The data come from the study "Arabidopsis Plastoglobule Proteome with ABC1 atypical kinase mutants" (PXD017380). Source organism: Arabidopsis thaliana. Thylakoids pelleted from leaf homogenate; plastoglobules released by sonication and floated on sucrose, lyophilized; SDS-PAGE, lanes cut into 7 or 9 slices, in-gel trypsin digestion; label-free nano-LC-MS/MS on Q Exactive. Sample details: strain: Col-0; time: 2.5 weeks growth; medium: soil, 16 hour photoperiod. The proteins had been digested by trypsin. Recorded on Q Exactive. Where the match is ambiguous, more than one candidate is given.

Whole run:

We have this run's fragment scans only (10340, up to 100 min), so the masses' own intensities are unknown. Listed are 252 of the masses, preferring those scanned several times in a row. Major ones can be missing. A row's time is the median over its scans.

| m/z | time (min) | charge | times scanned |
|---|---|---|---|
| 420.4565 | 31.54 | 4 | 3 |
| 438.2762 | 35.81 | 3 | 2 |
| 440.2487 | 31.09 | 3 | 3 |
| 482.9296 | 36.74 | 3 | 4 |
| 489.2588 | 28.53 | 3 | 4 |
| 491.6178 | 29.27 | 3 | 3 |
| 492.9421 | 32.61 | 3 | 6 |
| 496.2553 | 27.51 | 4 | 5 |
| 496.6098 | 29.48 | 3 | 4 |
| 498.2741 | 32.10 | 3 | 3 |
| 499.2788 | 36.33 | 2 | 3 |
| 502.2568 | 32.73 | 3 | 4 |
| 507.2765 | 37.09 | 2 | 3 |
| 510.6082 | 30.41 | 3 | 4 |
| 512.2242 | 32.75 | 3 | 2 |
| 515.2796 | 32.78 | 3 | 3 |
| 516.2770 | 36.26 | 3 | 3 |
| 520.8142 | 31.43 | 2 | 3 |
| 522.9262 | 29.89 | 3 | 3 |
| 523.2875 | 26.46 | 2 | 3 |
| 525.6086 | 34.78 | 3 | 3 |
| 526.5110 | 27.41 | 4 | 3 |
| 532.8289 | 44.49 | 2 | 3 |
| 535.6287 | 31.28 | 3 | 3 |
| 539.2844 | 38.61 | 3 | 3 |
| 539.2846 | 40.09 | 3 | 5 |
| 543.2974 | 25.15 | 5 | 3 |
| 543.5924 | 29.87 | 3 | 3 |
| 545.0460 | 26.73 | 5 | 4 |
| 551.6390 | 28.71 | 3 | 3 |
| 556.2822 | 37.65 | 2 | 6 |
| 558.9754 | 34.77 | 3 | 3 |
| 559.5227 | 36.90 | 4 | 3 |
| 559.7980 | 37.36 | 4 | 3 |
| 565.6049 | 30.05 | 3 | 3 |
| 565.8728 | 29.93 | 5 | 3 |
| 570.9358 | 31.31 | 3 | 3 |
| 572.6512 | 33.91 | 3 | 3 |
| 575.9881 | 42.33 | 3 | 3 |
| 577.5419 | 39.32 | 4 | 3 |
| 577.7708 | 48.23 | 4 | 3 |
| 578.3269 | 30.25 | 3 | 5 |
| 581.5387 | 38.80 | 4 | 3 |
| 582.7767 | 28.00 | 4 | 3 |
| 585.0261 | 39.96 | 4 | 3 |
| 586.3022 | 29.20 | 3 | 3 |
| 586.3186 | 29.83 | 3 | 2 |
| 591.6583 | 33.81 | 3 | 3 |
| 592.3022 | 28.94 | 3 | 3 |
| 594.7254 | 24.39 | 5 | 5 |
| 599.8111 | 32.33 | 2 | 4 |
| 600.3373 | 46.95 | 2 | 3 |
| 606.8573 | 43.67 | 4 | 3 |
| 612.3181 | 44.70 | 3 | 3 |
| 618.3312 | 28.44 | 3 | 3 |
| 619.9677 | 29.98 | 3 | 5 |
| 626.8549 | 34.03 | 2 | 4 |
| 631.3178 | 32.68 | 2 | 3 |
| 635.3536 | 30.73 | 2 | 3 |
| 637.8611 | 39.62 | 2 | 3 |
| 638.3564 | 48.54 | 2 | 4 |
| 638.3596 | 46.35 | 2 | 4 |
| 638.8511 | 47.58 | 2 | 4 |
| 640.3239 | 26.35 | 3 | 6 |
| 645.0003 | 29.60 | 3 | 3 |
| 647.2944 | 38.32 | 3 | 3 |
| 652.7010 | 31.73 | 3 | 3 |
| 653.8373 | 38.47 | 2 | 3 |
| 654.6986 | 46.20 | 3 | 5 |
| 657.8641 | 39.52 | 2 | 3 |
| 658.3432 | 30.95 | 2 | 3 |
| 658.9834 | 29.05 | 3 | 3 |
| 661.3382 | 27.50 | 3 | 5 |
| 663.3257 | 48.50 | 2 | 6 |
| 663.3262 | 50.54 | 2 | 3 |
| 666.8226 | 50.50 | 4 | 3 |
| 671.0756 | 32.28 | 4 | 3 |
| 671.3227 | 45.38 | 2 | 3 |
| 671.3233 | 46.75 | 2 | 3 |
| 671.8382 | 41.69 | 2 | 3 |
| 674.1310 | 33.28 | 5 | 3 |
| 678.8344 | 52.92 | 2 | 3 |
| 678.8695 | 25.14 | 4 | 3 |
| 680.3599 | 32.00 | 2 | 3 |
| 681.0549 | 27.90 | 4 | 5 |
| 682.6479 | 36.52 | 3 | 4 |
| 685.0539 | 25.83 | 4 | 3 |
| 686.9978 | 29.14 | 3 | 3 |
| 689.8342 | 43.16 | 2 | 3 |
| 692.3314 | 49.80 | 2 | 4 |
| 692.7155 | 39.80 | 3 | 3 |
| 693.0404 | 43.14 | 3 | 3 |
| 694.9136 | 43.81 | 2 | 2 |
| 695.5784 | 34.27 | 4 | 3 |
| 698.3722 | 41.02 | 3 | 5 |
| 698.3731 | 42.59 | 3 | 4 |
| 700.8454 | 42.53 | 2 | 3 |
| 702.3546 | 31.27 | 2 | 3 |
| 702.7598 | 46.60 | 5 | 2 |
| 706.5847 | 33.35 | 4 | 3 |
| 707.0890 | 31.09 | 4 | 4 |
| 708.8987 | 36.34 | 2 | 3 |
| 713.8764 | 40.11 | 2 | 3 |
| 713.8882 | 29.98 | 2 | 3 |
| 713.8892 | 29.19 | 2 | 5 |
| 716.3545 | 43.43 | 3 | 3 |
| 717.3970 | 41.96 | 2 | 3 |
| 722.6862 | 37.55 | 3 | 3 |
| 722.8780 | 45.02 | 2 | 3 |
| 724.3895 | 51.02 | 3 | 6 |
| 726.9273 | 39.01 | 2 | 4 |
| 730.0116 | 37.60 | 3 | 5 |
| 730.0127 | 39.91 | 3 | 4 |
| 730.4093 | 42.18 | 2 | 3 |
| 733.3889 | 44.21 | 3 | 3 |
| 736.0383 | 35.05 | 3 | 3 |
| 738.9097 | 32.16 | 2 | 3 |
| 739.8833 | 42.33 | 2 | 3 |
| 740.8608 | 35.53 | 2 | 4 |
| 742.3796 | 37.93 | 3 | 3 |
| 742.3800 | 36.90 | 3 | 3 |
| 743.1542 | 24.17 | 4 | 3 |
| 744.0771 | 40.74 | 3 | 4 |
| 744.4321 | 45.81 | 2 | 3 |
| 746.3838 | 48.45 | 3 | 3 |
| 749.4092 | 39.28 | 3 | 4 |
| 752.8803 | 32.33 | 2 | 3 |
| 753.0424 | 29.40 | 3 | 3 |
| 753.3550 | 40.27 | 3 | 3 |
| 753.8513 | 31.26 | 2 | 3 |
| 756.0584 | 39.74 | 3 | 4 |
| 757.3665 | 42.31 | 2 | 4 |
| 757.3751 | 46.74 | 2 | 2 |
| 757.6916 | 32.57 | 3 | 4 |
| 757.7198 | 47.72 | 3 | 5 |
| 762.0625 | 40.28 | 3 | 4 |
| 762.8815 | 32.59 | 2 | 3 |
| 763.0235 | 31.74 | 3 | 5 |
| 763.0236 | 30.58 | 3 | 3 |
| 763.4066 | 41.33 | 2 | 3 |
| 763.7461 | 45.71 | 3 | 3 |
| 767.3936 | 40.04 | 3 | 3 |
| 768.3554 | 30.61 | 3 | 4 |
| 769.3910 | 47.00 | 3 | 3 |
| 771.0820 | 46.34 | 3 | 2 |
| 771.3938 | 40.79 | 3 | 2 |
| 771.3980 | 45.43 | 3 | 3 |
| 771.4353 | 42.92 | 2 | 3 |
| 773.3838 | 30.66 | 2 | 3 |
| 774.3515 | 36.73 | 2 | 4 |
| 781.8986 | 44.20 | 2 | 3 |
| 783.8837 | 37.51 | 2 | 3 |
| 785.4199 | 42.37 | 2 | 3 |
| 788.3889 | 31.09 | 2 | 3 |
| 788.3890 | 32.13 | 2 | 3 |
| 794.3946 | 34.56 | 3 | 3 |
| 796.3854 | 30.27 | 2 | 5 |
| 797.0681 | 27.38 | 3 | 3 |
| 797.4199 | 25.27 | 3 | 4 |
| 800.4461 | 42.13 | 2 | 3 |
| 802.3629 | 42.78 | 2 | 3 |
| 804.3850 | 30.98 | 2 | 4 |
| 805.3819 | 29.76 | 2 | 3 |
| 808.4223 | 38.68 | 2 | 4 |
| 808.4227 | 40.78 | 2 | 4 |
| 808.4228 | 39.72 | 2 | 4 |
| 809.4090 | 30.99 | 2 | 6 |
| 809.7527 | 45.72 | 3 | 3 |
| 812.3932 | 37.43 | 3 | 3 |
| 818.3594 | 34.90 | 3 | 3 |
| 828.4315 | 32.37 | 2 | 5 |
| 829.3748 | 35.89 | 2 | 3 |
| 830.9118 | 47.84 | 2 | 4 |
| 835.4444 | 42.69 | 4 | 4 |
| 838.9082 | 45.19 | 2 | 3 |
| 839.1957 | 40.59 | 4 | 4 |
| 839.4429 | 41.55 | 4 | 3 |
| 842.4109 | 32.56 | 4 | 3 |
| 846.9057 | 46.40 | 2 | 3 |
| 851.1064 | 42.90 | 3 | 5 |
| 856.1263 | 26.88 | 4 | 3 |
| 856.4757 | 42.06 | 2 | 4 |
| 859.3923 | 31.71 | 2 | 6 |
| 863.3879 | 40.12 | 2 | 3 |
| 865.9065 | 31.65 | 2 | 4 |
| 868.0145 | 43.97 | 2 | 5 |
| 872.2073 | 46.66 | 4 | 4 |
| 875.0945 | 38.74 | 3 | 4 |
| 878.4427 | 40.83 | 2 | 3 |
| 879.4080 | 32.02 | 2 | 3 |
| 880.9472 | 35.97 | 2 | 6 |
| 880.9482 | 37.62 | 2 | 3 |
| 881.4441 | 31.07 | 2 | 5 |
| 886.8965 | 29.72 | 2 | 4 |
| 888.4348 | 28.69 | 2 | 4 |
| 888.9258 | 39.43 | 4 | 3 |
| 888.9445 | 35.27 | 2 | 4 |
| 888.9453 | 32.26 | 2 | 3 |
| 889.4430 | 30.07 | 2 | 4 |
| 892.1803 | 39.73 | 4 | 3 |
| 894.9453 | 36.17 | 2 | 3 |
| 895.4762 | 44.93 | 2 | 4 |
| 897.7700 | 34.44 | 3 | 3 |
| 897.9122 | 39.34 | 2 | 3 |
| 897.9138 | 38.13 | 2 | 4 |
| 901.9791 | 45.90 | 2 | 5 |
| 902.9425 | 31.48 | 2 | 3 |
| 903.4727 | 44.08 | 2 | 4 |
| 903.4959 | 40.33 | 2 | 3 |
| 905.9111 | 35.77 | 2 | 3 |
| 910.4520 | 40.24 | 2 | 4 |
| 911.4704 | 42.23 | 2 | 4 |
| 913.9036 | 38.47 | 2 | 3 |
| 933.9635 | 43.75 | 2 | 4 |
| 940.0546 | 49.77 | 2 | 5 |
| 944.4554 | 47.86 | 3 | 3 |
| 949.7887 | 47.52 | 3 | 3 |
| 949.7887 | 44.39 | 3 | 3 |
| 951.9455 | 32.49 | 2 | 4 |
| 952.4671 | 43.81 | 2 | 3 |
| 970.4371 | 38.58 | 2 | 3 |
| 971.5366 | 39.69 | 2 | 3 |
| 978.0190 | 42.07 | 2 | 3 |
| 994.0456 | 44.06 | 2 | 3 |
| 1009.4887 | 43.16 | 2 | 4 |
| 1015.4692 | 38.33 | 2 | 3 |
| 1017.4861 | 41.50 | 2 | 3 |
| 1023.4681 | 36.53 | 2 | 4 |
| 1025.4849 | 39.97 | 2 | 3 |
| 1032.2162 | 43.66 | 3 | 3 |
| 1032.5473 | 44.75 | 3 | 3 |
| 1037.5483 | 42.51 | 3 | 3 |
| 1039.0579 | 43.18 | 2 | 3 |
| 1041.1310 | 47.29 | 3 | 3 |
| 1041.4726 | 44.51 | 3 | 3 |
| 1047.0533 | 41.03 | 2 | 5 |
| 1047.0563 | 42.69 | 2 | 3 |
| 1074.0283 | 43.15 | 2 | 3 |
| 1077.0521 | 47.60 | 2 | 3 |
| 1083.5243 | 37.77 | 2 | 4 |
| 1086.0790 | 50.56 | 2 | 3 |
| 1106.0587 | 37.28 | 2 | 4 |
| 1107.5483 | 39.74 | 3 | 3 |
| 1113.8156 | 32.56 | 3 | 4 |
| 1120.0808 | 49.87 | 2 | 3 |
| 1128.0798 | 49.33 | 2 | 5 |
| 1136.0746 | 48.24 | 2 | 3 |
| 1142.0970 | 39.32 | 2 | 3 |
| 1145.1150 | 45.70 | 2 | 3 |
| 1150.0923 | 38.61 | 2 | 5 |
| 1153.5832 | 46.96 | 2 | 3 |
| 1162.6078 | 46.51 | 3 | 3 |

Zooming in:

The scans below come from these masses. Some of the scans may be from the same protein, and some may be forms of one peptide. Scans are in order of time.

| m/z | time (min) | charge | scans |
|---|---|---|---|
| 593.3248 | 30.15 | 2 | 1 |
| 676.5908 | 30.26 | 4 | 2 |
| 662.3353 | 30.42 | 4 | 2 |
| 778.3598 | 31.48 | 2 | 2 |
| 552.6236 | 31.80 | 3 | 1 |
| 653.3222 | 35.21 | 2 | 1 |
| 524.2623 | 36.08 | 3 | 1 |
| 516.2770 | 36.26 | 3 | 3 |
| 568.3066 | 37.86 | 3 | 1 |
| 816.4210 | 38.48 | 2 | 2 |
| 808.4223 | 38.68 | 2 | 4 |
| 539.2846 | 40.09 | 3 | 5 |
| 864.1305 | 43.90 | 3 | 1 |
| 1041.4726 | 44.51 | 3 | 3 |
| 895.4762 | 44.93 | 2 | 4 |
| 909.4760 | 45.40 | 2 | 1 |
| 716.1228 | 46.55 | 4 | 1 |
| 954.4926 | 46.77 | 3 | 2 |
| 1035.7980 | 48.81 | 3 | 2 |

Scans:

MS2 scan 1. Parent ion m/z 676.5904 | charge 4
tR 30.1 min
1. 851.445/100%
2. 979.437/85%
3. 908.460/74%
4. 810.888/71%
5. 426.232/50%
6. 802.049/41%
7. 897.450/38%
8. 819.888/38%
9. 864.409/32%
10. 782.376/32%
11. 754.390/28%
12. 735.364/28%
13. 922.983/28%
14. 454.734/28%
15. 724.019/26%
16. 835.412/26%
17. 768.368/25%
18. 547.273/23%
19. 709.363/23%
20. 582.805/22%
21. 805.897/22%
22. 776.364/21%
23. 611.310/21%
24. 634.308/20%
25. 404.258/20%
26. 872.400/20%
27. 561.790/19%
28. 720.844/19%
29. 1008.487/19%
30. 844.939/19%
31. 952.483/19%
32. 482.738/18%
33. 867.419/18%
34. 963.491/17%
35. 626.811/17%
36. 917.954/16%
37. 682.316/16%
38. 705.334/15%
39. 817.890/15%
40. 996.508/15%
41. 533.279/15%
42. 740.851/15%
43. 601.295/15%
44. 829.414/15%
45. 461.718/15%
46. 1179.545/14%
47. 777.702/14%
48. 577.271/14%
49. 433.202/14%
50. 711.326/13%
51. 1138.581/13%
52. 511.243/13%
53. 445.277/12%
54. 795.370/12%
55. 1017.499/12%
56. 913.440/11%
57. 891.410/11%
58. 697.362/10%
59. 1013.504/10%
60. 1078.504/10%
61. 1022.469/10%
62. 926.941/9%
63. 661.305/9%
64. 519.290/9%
Best hit: unknown

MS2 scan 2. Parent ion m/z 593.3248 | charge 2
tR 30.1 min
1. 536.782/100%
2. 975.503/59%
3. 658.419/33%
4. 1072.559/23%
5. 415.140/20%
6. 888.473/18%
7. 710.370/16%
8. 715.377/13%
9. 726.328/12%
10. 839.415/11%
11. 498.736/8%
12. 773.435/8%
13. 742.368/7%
Best hit: IPSDDPTLISK
Match probability: 99%
Protein: ATP-dependent zinc metalloprotease FTSH 2, chloroplastic (FTSH2, O80860) (or a close relative)
Annotation: 536.782 = y10^2 | 658.419 = y6 | 726.328 = b7 | 773.435 = y7 | 839.415 = b8 | 888.473 = y8 | 975.503 = y9 | 1072.559 = y10

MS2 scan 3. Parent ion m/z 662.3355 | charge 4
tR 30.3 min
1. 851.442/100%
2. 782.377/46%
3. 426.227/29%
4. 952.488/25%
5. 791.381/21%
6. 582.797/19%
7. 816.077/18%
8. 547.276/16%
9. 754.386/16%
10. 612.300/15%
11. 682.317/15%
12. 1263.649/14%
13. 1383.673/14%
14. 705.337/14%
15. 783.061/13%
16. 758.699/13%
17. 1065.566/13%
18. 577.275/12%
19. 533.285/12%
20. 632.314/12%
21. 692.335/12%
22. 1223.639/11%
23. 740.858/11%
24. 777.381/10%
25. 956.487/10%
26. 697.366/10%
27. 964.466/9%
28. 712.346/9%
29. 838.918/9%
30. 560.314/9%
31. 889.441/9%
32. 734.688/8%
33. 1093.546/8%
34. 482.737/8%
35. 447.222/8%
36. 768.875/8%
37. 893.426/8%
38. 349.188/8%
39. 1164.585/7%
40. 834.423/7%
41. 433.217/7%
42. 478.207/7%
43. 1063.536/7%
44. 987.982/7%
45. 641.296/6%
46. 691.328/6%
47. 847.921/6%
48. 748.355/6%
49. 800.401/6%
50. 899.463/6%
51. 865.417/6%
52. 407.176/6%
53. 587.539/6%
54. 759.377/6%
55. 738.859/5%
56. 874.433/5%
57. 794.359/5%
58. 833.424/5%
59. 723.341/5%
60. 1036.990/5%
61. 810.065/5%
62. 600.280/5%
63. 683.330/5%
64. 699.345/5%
Best hit: SLVAYHEVGHAVC[+57.0215]GTLTPGHDAVQK
Match probability: 99%
Protein: ATP-dependent zinc metalloprotease FTSH 2, chloroplastic (FTSH2, O80860)
Annotation: 349.188 = y6^2 | 426.227 = y8^2 | 478.207 = internal PGHDA | 533.285 = y10^2 | 547.276 = b10^2 | 560.314 = y5 | 577.275 = internal PGHDAV | 582.797 = b11^2 | 587.539 = y22^4 | 683.330 = y13-H2O^2 | 692.335 = y13^2 | 697.366 = y6 | 712.346 = b13^2 | 734.688 = b21^3 | 740.858 = b14^2 | 754.386 = y7 | 759.377 = y21^3 | 768.875 = y15-NH3^2 | 782.377 = b7-H2O | 791.381 = b15^2 | 800.401 = b7 | 816.077 = y23^3 | 833.424 = y8-H2O | 834.423 = y8-NH3 | 838.918 = b16-H2O^2 | 847.921 = b16^2 | 851.442 = y8 | 865.417 = y17-H2O^2 | 874.433 = y17^2 | 889.441 = b17-H2O^2 | 899.463 = b8 | 952.488 = y9 | 956.487 = b9 | 1065.566 = y10 | 1093.546 = b10 | 1164.585 = b11 | 1223.639 = y12 | 1263.649 = b12 | 1383.673 = y13

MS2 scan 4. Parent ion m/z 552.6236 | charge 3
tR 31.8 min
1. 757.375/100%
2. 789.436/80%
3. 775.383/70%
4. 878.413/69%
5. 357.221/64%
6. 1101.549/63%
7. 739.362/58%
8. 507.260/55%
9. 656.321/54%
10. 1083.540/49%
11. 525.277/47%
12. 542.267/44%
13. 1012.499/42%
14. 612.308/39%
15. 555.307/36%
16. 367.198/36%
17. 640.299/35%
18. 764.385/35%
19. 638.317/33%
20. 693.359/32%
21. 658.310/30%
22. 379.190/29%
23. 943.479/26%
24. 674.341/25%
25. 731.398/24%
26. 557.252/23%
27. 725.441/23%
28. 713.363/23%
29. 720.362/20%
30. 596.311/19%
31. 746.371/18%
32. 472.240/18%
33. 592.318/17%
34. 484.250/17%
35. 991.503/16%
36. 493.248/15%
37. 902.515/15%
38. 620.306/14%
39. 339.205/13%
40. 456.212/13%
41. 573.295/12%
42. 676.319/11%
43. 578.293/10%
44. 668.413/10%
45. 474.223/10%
Best hit: VPSSTTTTPASAPTPAAV
Match probability: 90%
Protein: ATP-dependent zinc metalloprotease FTSH 2, chloroplastic (FTSH2, O80860)
Annotation: 339.205 = y4-H2O | 357.221 = y4 | 367.198 = internal APTP | 472.240 = b5 | 474.223 = internal PSSTT | 555.307 = y6 | 573.295 = b6 | 656.321 = b7-H2O | 674.341 = b7 | 757.375 = b8-H2O | 775.383 = b8 | 943.479 = b10 | 1012.499 = b11-H2O | 1083.540 = b12-H2O | 1101.549 = b12

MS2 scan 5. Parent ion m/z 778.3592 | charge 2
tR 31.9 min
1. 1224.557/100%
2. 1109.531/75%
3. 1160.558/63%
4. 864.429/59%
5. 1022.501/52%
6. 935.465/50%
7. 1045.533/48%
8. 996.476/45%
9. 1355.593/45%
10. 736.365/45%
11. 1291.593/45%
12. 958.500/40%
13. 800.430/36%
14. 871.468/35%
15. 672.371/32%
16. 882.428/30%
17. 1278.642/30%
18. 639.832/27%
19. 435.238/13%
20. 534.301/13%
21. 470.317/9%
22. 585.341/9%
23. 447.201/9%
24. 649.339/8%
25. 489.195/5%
Best hit: SLMDSSAQSDVIM[+15.9949]R
Match probability: 99%
Protein: ATP-dependent zinc metalloprotease FTSH 2, chloroplastic (FTSH2, O80860)
Annotation: 435.238 = y3 | 534.301 = y4 | 585.341 = y5-CH4SO | 649.339 = y5 | 672.371 = y6-CH4SO | 736.365 = y6 | 800.430 = y7-CH4SO | 864.429 = y7 | 871.468 = y8-CH4SO | 935.465 = y8 | 958.500 = y9-CH4SO | 1022.501 = y9 | 1045.533 = y10-CH4SO | 1109.531 = y10 | 1160.558 = y11-CH4SO | 1224.557 = y11 | 1291.593 = y12-CH4SO | 1355.593 = y12

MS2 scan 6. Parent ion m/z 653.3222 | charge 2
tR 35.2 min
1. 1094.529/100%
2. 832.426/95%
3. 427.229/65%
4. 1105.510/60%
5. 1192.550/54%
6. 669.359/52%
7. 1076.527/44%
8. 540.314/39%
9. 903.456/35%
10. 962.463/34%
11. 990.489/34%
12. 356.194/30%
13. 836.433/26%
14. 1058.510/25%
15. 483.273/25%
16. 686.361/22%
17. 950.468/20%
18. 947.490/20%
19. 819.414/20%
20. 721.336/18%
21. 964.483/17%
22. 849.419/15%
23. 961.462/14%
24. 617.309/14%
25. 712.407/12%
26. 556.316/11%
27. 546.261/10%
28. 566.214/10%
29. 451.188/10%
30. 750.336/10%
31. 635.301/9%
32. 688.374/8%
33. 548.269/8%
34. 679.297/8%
Best hit: LSDSAYEIALSH
Match probability: 99%
Protein: ATP-dependent zinc metalloprotease FTSH 2, chloroplastic (FTSH2, O80860)
Annotation: 356.194 = y3 | 427.229 = y4 | 540.314 = y5 | 669.359 = y6 | 832.426 = y7 | 903.456 = y8 | 990.489 = y9 | 1105.510 = y10 | 1192.550 = y11

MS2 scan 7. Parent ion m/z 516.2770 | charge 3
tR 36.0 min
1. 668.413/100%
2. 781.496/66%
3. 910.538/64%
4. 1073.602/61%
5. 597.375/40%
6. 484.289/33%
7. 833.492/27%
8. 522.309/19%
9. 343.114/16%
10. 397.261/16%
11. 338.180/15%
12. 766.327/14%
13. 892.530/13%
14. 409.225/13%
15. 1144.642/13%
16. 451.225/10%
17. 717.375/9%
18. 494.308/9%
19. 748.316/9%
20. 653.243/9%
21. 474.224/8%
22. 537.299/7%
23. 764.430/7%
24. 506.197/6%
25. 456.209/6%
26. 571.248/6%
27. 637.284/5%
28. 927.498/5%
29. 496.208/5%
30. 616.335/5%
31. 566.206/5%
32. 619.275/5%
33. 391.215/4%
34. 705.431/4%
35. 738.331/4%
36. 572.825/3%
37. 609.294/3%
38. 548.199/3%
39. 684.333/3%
Relative to scan 6, this peptide measures about 241.18 Da heavier. Shifted by that mass: scan 6's y3 to 597.375 (y5 here), y4 to 668.413 (y6 here), y5 to 781.496 (y7 here), y6 to 910.538 (y8 here), y7 to 1073.602 (y9 here).
Best hit: LSDSAYEIALSHIK
Match probability: 99%
Protein: ATP-dependent zinc metalloprotease FTSH 2, chloroplastic (FTSH2, O80860)
Annotation: 397.261 = y3 | 456.209 = b5-H2O | 474.224 = b5 | 484.289 = y4 | 537.299 = y9^2 | 572.825 = y10^2 | 597.375 = y5 | 609.294 = a6 | 616.335 = y11^2 | 619.275 = b6-H2O | 637.284 = b6 | 668.413 = y6 | 717.375 = y13^2 | 738.331 = a7 | 748.316 = b7-H2O | 766.327 = b7 | 781.496 = y7 | 892.530 = y8-H2O | 910.538 = y8 | 1073.602 = y9 | 1144.642 = y10

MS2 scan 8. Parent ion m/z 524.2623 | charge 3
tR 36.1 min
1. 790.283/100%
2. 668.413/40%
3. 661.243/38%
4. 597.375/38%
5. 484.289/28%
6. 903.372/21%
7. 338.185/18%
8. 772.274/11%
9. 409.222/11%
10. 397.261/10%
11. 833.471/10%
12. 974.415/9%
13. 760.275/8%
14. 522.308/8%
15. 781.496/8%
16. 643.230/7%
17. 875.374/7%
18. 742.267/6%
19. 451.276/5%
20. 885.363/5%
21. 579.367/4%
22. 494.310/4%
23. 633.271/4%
Best hit: LSDSAYEIALSHIK plus an aluminium ion in place of three protons (+23.958 Da), site not determined
Match probability: 40%
Protein: ATP-dependent zinc metalloprotease FTSH 2, chloroplastic (FTSH2, O80860), if the peptide is right
Annotation: 338.185 = internal LSH | 397.261 = y3 | 409.222 = internal ALSH | 484.289 = y4 | 579.367 = y5-H2O | 597.375 = y5 | 643.230 = b6-H2O | 661.243 = b6 | 668.413 = y6 | 772.274 = b7-H2O | 781.496 = y7 | 790.283 = b7 | 875.374 = a8 | 885.363 = b8-H2O | 903.372 = b8 | 974.415 = b9

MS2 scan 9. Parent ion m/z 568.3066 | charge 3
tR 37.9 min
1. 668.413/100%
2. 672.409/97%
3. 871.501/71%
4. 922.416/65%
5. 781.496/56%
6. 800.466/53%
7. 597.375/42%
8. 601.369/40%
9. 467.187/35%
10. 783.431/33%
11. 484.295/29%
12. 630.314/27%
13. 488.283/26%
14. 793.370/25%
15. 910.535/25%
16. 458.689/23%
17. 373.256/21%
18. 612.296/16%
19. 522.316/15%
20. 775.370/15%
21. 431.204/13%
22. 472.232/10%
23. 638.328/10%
Best hit: KLSDS[+27.9949]AYEIALSHIK
Match probability: 30%
Also possible: KLS[+27.9949]DSAYEIALSHIK, 30%; [+27.9949]-KLSDSAYEIALSHIK, 25%
Too few site-determining ions to place the modification firmly.
Protein: ATP-dependent zinc metalloprotease FTSH 2, chloroplastic (FTSH2, O80860)
Annotation for the first candidate: 484.295 = y4 | 597.375 = y5 | 612.296 = b6-H2O | 630.314 = b6 | 668.413 = y6 | 775.370 = b7-H2O | 781.496 = y7 | 793.370 = b7 | 910.535 = y8 | 922.416 = b8

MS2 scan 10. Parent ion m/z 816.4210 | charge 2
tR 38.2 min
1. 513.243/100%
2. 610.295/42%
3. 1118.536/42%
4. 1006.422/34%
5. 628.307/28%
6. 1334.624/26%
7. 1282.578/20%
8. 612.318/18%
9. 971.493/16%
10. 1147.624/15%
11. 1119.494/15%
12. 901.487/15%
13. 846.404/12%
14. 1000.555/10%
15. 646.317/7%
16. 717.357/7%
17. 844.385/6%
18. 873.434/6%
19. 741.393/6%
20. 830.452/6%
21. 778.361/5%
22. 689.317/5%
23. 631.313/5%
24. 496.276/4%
Best hit: AILSEFTEIPP[+15.9949]ENR
Match probability: 20%
Also possible: AILSEFTEIP[+15.9949]PENR, 20%
Too few site-determining ions to place the modification firmly.
Protein: ATP-dependent zinc metalloprotease FTSH 2, chloroplastic (FTSH2, O80860) (or a close relative), if the peptide is right
Annotation for the first candidate: 496.276 = b5-H2O | 513.243 = y4-H2O | 610.295 = y5-H2O | 628.307 = y5 | 741.393 = y6 | 873.434 = b8-H2O | 971.493 = y8 | 1334.624 = y11

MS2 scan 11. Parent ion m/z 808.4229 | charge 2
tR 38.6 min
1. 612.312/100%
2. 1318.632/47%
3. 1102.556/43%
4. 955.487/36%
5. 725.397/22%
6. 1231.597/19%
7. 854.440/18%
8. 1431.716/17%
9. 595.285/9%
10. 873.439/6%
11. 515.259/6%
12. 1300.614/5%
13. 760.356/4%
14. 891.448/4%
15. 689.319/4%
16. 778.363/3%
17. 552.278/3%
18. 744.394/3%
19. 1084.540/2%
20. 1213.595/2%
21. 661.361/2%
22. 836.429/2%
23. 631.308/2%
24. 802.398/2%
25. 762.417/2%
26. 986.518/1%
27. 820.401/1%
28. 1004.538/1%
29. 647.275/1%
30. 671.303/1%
Best hit: AILSEFTEIPPENR
Match probability: 99%
Protein: ATP-dependent zinc metalloprotease FTSH 2, chloroplastic (FTSH2, O80860) (or a close relative)
Annotation: 515.259 = y4 | 595.285 = y5-NH3 | 612.312 = y5 | 661.361 = b6 | 725.397 = y6 | 744.394 = b7-H2O | 836.429 = y7-H2O | 854.440 = y7 | 873.439 = b8-H2O | 891.448 = b8 | 955.487 = y8 | 986.518 = b9-H2O | 1004.538 = b9 | 1084.540 = y9-H2O | 1102.556 = y9 | 1213.595 = y10-H2O | 1231.597 = y10 | 1300.614 = y11-H2O | 1318.632 = y11 | 1431.716 = y12

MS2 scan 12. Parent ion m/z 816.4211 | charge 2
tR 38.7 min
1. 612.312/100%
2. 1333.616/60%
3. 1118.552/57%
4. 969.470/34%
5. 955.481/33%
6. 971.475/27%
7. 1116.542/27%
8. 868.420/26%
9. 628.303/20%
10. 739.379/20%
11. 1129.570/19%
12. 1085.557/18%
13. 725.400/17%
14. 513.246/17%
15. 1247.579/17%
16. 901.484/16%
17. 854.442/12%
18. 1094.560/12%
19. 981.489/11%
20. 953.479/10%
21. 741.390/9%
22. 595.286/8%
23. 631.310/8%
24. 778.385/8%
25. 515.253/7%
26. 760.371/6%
Best hit: unassigned

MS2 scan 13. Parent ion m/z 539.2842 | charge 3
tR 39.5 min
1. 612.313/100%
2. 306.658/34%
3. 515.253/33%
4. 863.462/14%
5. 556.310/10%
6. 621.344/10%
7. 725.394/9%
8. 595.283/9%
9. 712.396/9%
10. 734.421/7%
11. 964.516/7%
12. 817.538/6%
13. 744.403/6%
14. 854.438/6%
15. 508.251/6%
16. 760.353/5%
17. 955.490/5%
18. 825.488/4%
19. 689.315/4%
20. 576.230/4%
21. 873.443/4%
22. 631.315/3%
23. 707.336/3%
The same neutral mass as scan 11, at another charge. Shared peaks include that scan's y4, y5, y6, y7 and y8.
Best hit: AILSEFTEIPPENR
Match probability: 90%
Protein: ATP-dependent zinc metalloprotease FTSH 2, chloroplastic (FTSH2, O80860) (or a close relative)
Annotation: 306.658 = y5^2 | 515.253 = y4 | 595.283 = y5-NH3 | 612.313 = y5 | 725.394 = y6 | 744.403 = b7-H2O | 854.438 = y7 | 873.443 = b8-H2O | 955.490 = y8

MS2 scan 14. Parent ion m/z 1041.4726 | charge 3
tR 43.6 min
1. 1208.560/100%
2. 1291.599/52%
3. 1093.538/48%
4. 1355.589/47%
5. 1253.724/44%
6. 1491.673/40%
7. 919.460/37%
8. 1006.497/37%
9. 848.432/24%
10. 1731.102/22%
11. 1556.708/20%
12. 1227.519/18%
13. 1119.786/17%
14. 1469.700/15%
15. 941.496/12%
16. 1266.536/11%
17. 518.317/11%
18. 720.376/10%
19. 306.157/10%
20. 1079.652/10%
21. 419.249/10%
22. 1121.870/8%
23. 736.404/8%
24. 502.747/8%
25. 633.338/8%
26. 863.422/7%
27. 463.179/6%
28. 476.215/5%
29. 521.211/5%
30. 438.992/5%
Best hit: QM[+15.9949]VTTFGMSDIGPWSLM[+15.9949]DSSAQSDVIMR
Match probability: 55%
Also possible: QMVTTFGM[+15.9949]SDIGPWSLM[+15.9949]DSSAQSDVIMR, 30%
Too few site-determining ions to place the modification firmly.
Protein: ATP-dependent zinc metalloprotease FTSH 2, chloroplastic (FTSH2, O80860)
Annotation for the first candidate: 306.157 = y2 | 419.249 = y3 | 476.215 = b4 | 518.317 = y4 | 633.338 = y5 | 720.376 = y6 | 848.432 = y7 | 919.460 = y8 | 1006.497 = y9 | 1093.538 = y10 | 1208.560 = y11 | 1227.519 = b11 | 1266.536 = b12-H2O | 1291.599 = y12-CH4SO | 1355.589 = y12

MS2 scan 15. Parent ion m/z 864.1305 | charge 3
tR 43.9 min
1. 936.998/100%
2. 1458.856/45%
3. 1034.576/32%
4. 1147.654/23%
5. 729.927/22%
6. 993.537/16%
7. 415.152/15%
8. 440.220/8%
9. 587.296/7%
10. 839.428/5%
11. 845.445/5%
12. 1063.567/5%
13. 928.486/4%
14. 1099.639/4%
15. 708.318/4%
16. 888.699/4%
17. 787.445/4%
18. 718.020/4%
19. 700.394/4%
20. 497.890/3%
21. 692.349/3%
Best hit: GLTWFIPSDDPTLISK[+57.0215]QQLFAR
Match probability: 35%
Protein: ATP-dependent zinc metalloprotease FTSH 2, chloroplastic (FTSH2, O80860) (or a close relative), if the peptide is right
Annotation: 587.296 = b5-H2O | 700.394 = b6-H2O | 729.927 = y12^2 | 787.445 = y13^2 | 928.486 = y16-NH3^2 | 936.998 = y16^2 | 993.537 = y17^2 | 1034.576 = y8 | 1147.654 = y9 | 1458.856 = y12

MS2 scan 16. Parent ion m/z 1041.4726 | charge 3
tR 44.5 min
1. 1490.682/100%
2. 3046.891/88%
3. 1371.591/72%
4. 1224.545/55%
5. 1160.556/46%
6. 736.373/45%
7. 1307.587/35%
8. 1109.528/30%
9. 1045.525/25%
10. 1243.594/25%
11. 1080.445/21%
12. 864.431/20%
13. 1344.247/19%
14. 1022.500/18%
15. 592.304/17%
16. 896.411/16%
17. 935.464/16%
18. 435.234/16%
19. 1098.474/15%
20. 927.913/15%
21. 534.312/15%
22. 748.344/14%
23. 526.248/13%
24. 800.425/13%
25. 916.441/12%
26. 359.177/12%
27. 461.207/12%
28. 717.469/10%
Against scan 5, the neutral mass is about 1566.69 Da heavier. The peaks in common include that scan's y3, y4, y6, y7, y8, y9, y10 and y11.
Best hit: QMVTTFGMSDIGPWSLM[+15.9949]DSSAQSDVIM[+15.9949]R
Match probability: 90%
Protein: ATP-dependent zinc metalloprotease FTSH 2, chloroplastic (FTSH2, O80860)
Annotation: 359.177 = b3 | 435.234 = y3 | 534.312 = y4 | 736.373 = y6 | 748.344 = b7-NH3 | 800.425 = y7-CH4SO | 864.431 = y7 | 896.411 = b8 | 927.913 = y16^2 | 935.464 = y8 | 1022.500 = y9 | 1080.445 = b10-H2O | 1098.474 = b10 | 1109.528 = y10 | 1160.556 = y11-CH4SO | 1224.545 = y11 | 1371.591 = y12

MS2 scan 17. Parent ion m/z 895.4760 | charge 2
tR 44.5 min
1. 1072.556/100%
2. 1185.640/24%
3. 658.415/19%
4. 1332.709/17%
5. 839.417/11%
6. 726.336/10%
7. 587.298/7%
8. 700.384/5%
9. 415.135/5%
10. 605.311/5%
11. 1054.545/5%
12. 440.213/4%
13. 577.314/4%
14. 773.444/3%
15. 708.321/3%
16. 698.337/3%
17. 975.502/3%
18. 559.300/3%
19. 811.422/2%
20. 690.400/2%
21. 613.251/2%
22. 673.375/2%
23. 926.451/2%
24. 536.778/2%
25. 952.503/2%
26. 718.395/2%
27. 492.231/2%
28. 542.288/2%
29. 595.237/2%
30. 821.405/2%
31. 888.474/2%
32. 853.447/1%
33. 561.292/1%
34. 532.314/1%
Against scan 2, this peptide measures about 604.30 Da heavier. Shared peaks include scan 2's y6, y7, y8, y9, y10 and y10^2.
Best hit: GLTWFIPSDDPTLISK
Match probability: 90%
Protein: ATP-dependent zinc metalloprotease FTSH 2, chloroplastic (FTSH2, O80860) (or a close relative)
Annotation: 536.778 = y10^2 | 577.314 = a5 | 587.298 = b5-H2O | 605.311 = b5 | 613.251 = internal PSDDPT | 658.415 = y6 | 690.400 = a6 | 700.384 = b6-H2O | 718.395 = b6 | 773.444 = y7 | 888.474 = y8 | 975.502 = y9 | 1054.545 = y10-H2O | 1072.556 = y10 | 1185.640 = y11 | 1332.709 = y12

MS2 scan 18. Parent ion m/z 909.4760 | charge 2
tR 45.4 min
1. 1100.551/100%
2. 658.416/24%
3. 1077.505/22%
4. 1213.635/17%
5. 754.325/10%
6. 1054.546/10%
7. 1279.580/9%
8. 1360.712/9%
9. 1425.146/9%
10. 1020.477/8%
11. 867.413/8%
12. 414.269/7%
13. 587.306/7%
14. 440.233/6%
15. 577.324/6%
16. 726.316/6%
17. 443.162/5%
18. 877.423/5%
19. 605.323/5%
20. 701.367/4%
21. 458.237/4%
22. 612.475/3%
Best hit: GLTWFIPS[+27.9949]DDPTLISK
Match probability: 35%
Protein: ATP-dependent zinc metalloprotease FTSH 2, chloroplastic (FTSH2, O80860) (or a close relative), if the peptide is right
Annotation: 440.233 = b4-H2O | 458.237 = b4 | 658.416 = y6 | 1100.551 = y10 | 1213.635 = y11 | 1360.712 = y12

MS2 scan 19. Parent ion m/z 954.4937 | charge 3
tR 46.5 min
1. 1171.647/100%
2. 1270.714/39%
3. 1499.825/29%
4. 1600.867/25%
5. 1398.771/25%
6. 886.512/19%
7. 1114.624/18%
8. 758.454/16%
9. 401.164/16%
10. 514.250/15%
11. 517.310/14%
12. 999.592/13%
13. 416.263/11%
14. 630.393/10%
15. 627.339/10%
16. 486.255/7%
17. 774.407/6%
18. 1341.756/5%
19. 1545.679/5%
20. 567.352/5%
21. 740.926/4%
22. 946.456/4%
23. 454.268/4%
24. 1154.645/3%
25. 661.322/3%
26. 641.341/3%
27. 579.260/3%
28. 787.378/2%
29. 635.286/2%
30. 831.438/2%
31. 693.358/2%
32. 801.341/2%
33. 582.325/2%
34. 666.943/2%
Best hit: AAEEIIFGDSEVTTGAVGDLQQITGLAR
Match probability: 99%
Protein: ATP-dependent zinc metalloprotease FTSH 2, chloroplastic (FTSH2, O80860)
Annotation: 401.164 = b4 | 416.263 = y4 | 486.255 = a5 | 514.250 = b5 | 517.310 = y5 | 627.339 = b6 | 630.393 = y6 | 758.454 = y7 | 774.407 = b7 | 831.438 = b8 | 886.512 = y8 | 946.456 = b9 | 999.592 = y9 | 1114.624 = y10 | 1171.647 = y11 | 1270.714 = y12 | 1341.756 = y13 | 1398.771 = y14 | 1499.825 = y15 | 1600.867 = y16

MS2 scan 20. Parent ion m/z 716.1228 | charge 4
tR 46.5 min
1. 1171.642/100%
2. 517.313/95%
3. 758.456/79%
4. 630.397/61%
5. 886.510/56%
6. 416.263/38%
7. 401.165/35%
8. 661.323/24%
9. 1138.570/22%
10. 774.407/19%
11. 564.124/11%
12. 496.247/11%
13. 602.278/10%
Same neutral mass as scan 19, at another charge and at about the same time. Recurring here: that scan's b4, b7, y4, y5, y6, y7, y8 and y11.
Best hit: AAEEIIFGDSEVTTGAVGDLQQITGLAR
Match probability: 90%
Protein: ATP-dependent zinc metalloprotease FTSH 2, chloroplastic (FTSH2, O80860)
Annotation: 401.165 = b4 | 416.263 = y4 | 496.247 = b5-H2O | 517.313 = y5 | 630.397 = y6 | 758.456 = y7 | 774.407 = b7 | 886.510 = y8 | 1171.642 = y11

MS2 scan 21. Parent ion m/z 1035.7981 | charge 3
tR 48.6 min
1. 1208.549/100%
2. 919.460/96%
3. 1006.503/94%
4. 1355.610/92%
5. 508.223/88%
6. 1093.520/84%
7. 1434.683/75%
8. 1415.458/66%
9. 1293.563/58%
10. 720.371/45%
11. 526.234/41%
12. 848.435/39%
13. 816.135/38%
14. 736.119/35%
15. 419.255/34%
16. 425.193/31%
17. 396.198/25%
Best hit: [-17.0265]-QMVTTFGM[+15.9949]SDIGPWSLM[+15.9949]DSSAQSDVIMR
Match probability: 85%
Also possible: [-17.0265]-QM[+15.9949]VTTFGMSDIGPWSLM[+15.9949]DSSAQSDVIMR, 5%
Too few site-determining ions to place the modification firmly.
Protein: ATP-dependent zinc metalloprotease FTSH 2, chloroplastic (FTSH2, O80860)
Annotation for the first candidate: 425.193 = b4-H2O | 526.234 = b5-H2O | 720.371 = y6 | 848.435 = y7 | 919.460 = y8 | 1006.503 = y9 | 1093.520 = y10 | 1208.549 = y11 | 1355.610 = y12

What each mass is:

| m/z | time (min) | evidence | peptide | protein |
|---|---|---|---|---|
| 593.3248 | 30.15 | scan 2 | IPSDDPTLISK | FTSH2 (or a close relative) |
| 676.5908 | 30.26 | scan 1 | unlabelled | - |
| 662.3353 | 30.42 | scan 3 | SLVAYHEVGHAVC[+57.0215]GTLTPGHDAVQK | FTSH2 |
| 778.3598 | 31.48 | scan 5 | SLMDSSAQSDVIM[+15.9949]R | FTSH2 |
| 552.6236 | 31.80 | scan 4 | VPSSTTTTPASAPTPAAV | FTSH2 |
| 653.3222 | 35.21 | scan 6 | LSDSAYEIALSH | FTSH2 |
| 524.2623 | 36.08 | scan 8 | LSDSAYEIALSHIK, carrying an aluminium ion in place of three protons (+23.958 Da) at an undetermined site (only a guess) | FTSH2, if the peptide is right |
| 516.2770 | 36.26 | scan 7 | LSDSAYEIALSHIK | FTSH2 |
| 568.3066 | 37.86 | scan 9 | KLSDS[+27.9949]AYEIALSHIK (site uncertain) | FTSH2 |
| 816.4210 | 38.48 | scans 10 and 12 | AILSEFTEIPP[+15.9949]ENR (only a guess) | FTSH2 (or a close relative), if the peptide is right |
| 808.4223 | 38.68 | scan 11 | AILSEFTEIPPENR | FTSH2 (or a close relative) |
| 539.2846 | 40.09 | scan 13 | AILSEFTEIPPENR | FTSH2 (or a close relative) |
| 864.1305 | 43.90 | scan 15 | GLTWFIPSDDPTLISK[+57.0215]QQLFAR (only a guess) | FTSH2 (or a close relative), if the peptide is right |
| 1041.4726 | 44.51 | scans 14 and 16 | QMVTTFGMSDIGPWSLM[+15.9949]DSSAQSDVIM[+15.9949]R | FTSH2 |
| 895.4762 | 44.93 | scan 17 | GLTWFIPSDDPTLISK | FTSH2 (or a close relative) |
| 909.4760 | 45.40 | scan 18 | GLTWFIPS[+27.9949]DDPTLISK (only a guess) | FTSH2 (or a close relative), if the peptide is right |
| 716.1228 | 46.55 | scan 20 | AAEEIIFGDSEVTTGAVGDLQQITGLAR | FTSH2 |
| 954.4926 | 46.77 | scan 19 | AAEEIIFGDSEVTTGAVGDLQQITGLAR | FTSH2 |
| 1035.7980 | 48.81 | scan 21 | [-17.0265]-QMVTTFGM[+15.9949]SDIGPWSLM[+15.9949]DSSAQSDVIMR (site uncertain) | FTSH2 |

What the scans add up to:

- Scans 2, 3, 4, 5, 6, 7, 9, 11, 13, 14, 16, 17, 19, 20 and 21: 11 peptides of ATP-dependent zinc metalloprotease FTSH 2, chloroplastic (FTSH2, O80860). These scans cover residues 483-507, 518-533, 548-603, 624-638 and 664-695 of its 695 residues. 3 of the peptides could also come from a close relative. Scans 8, 10, 15 and 18 may belong here too.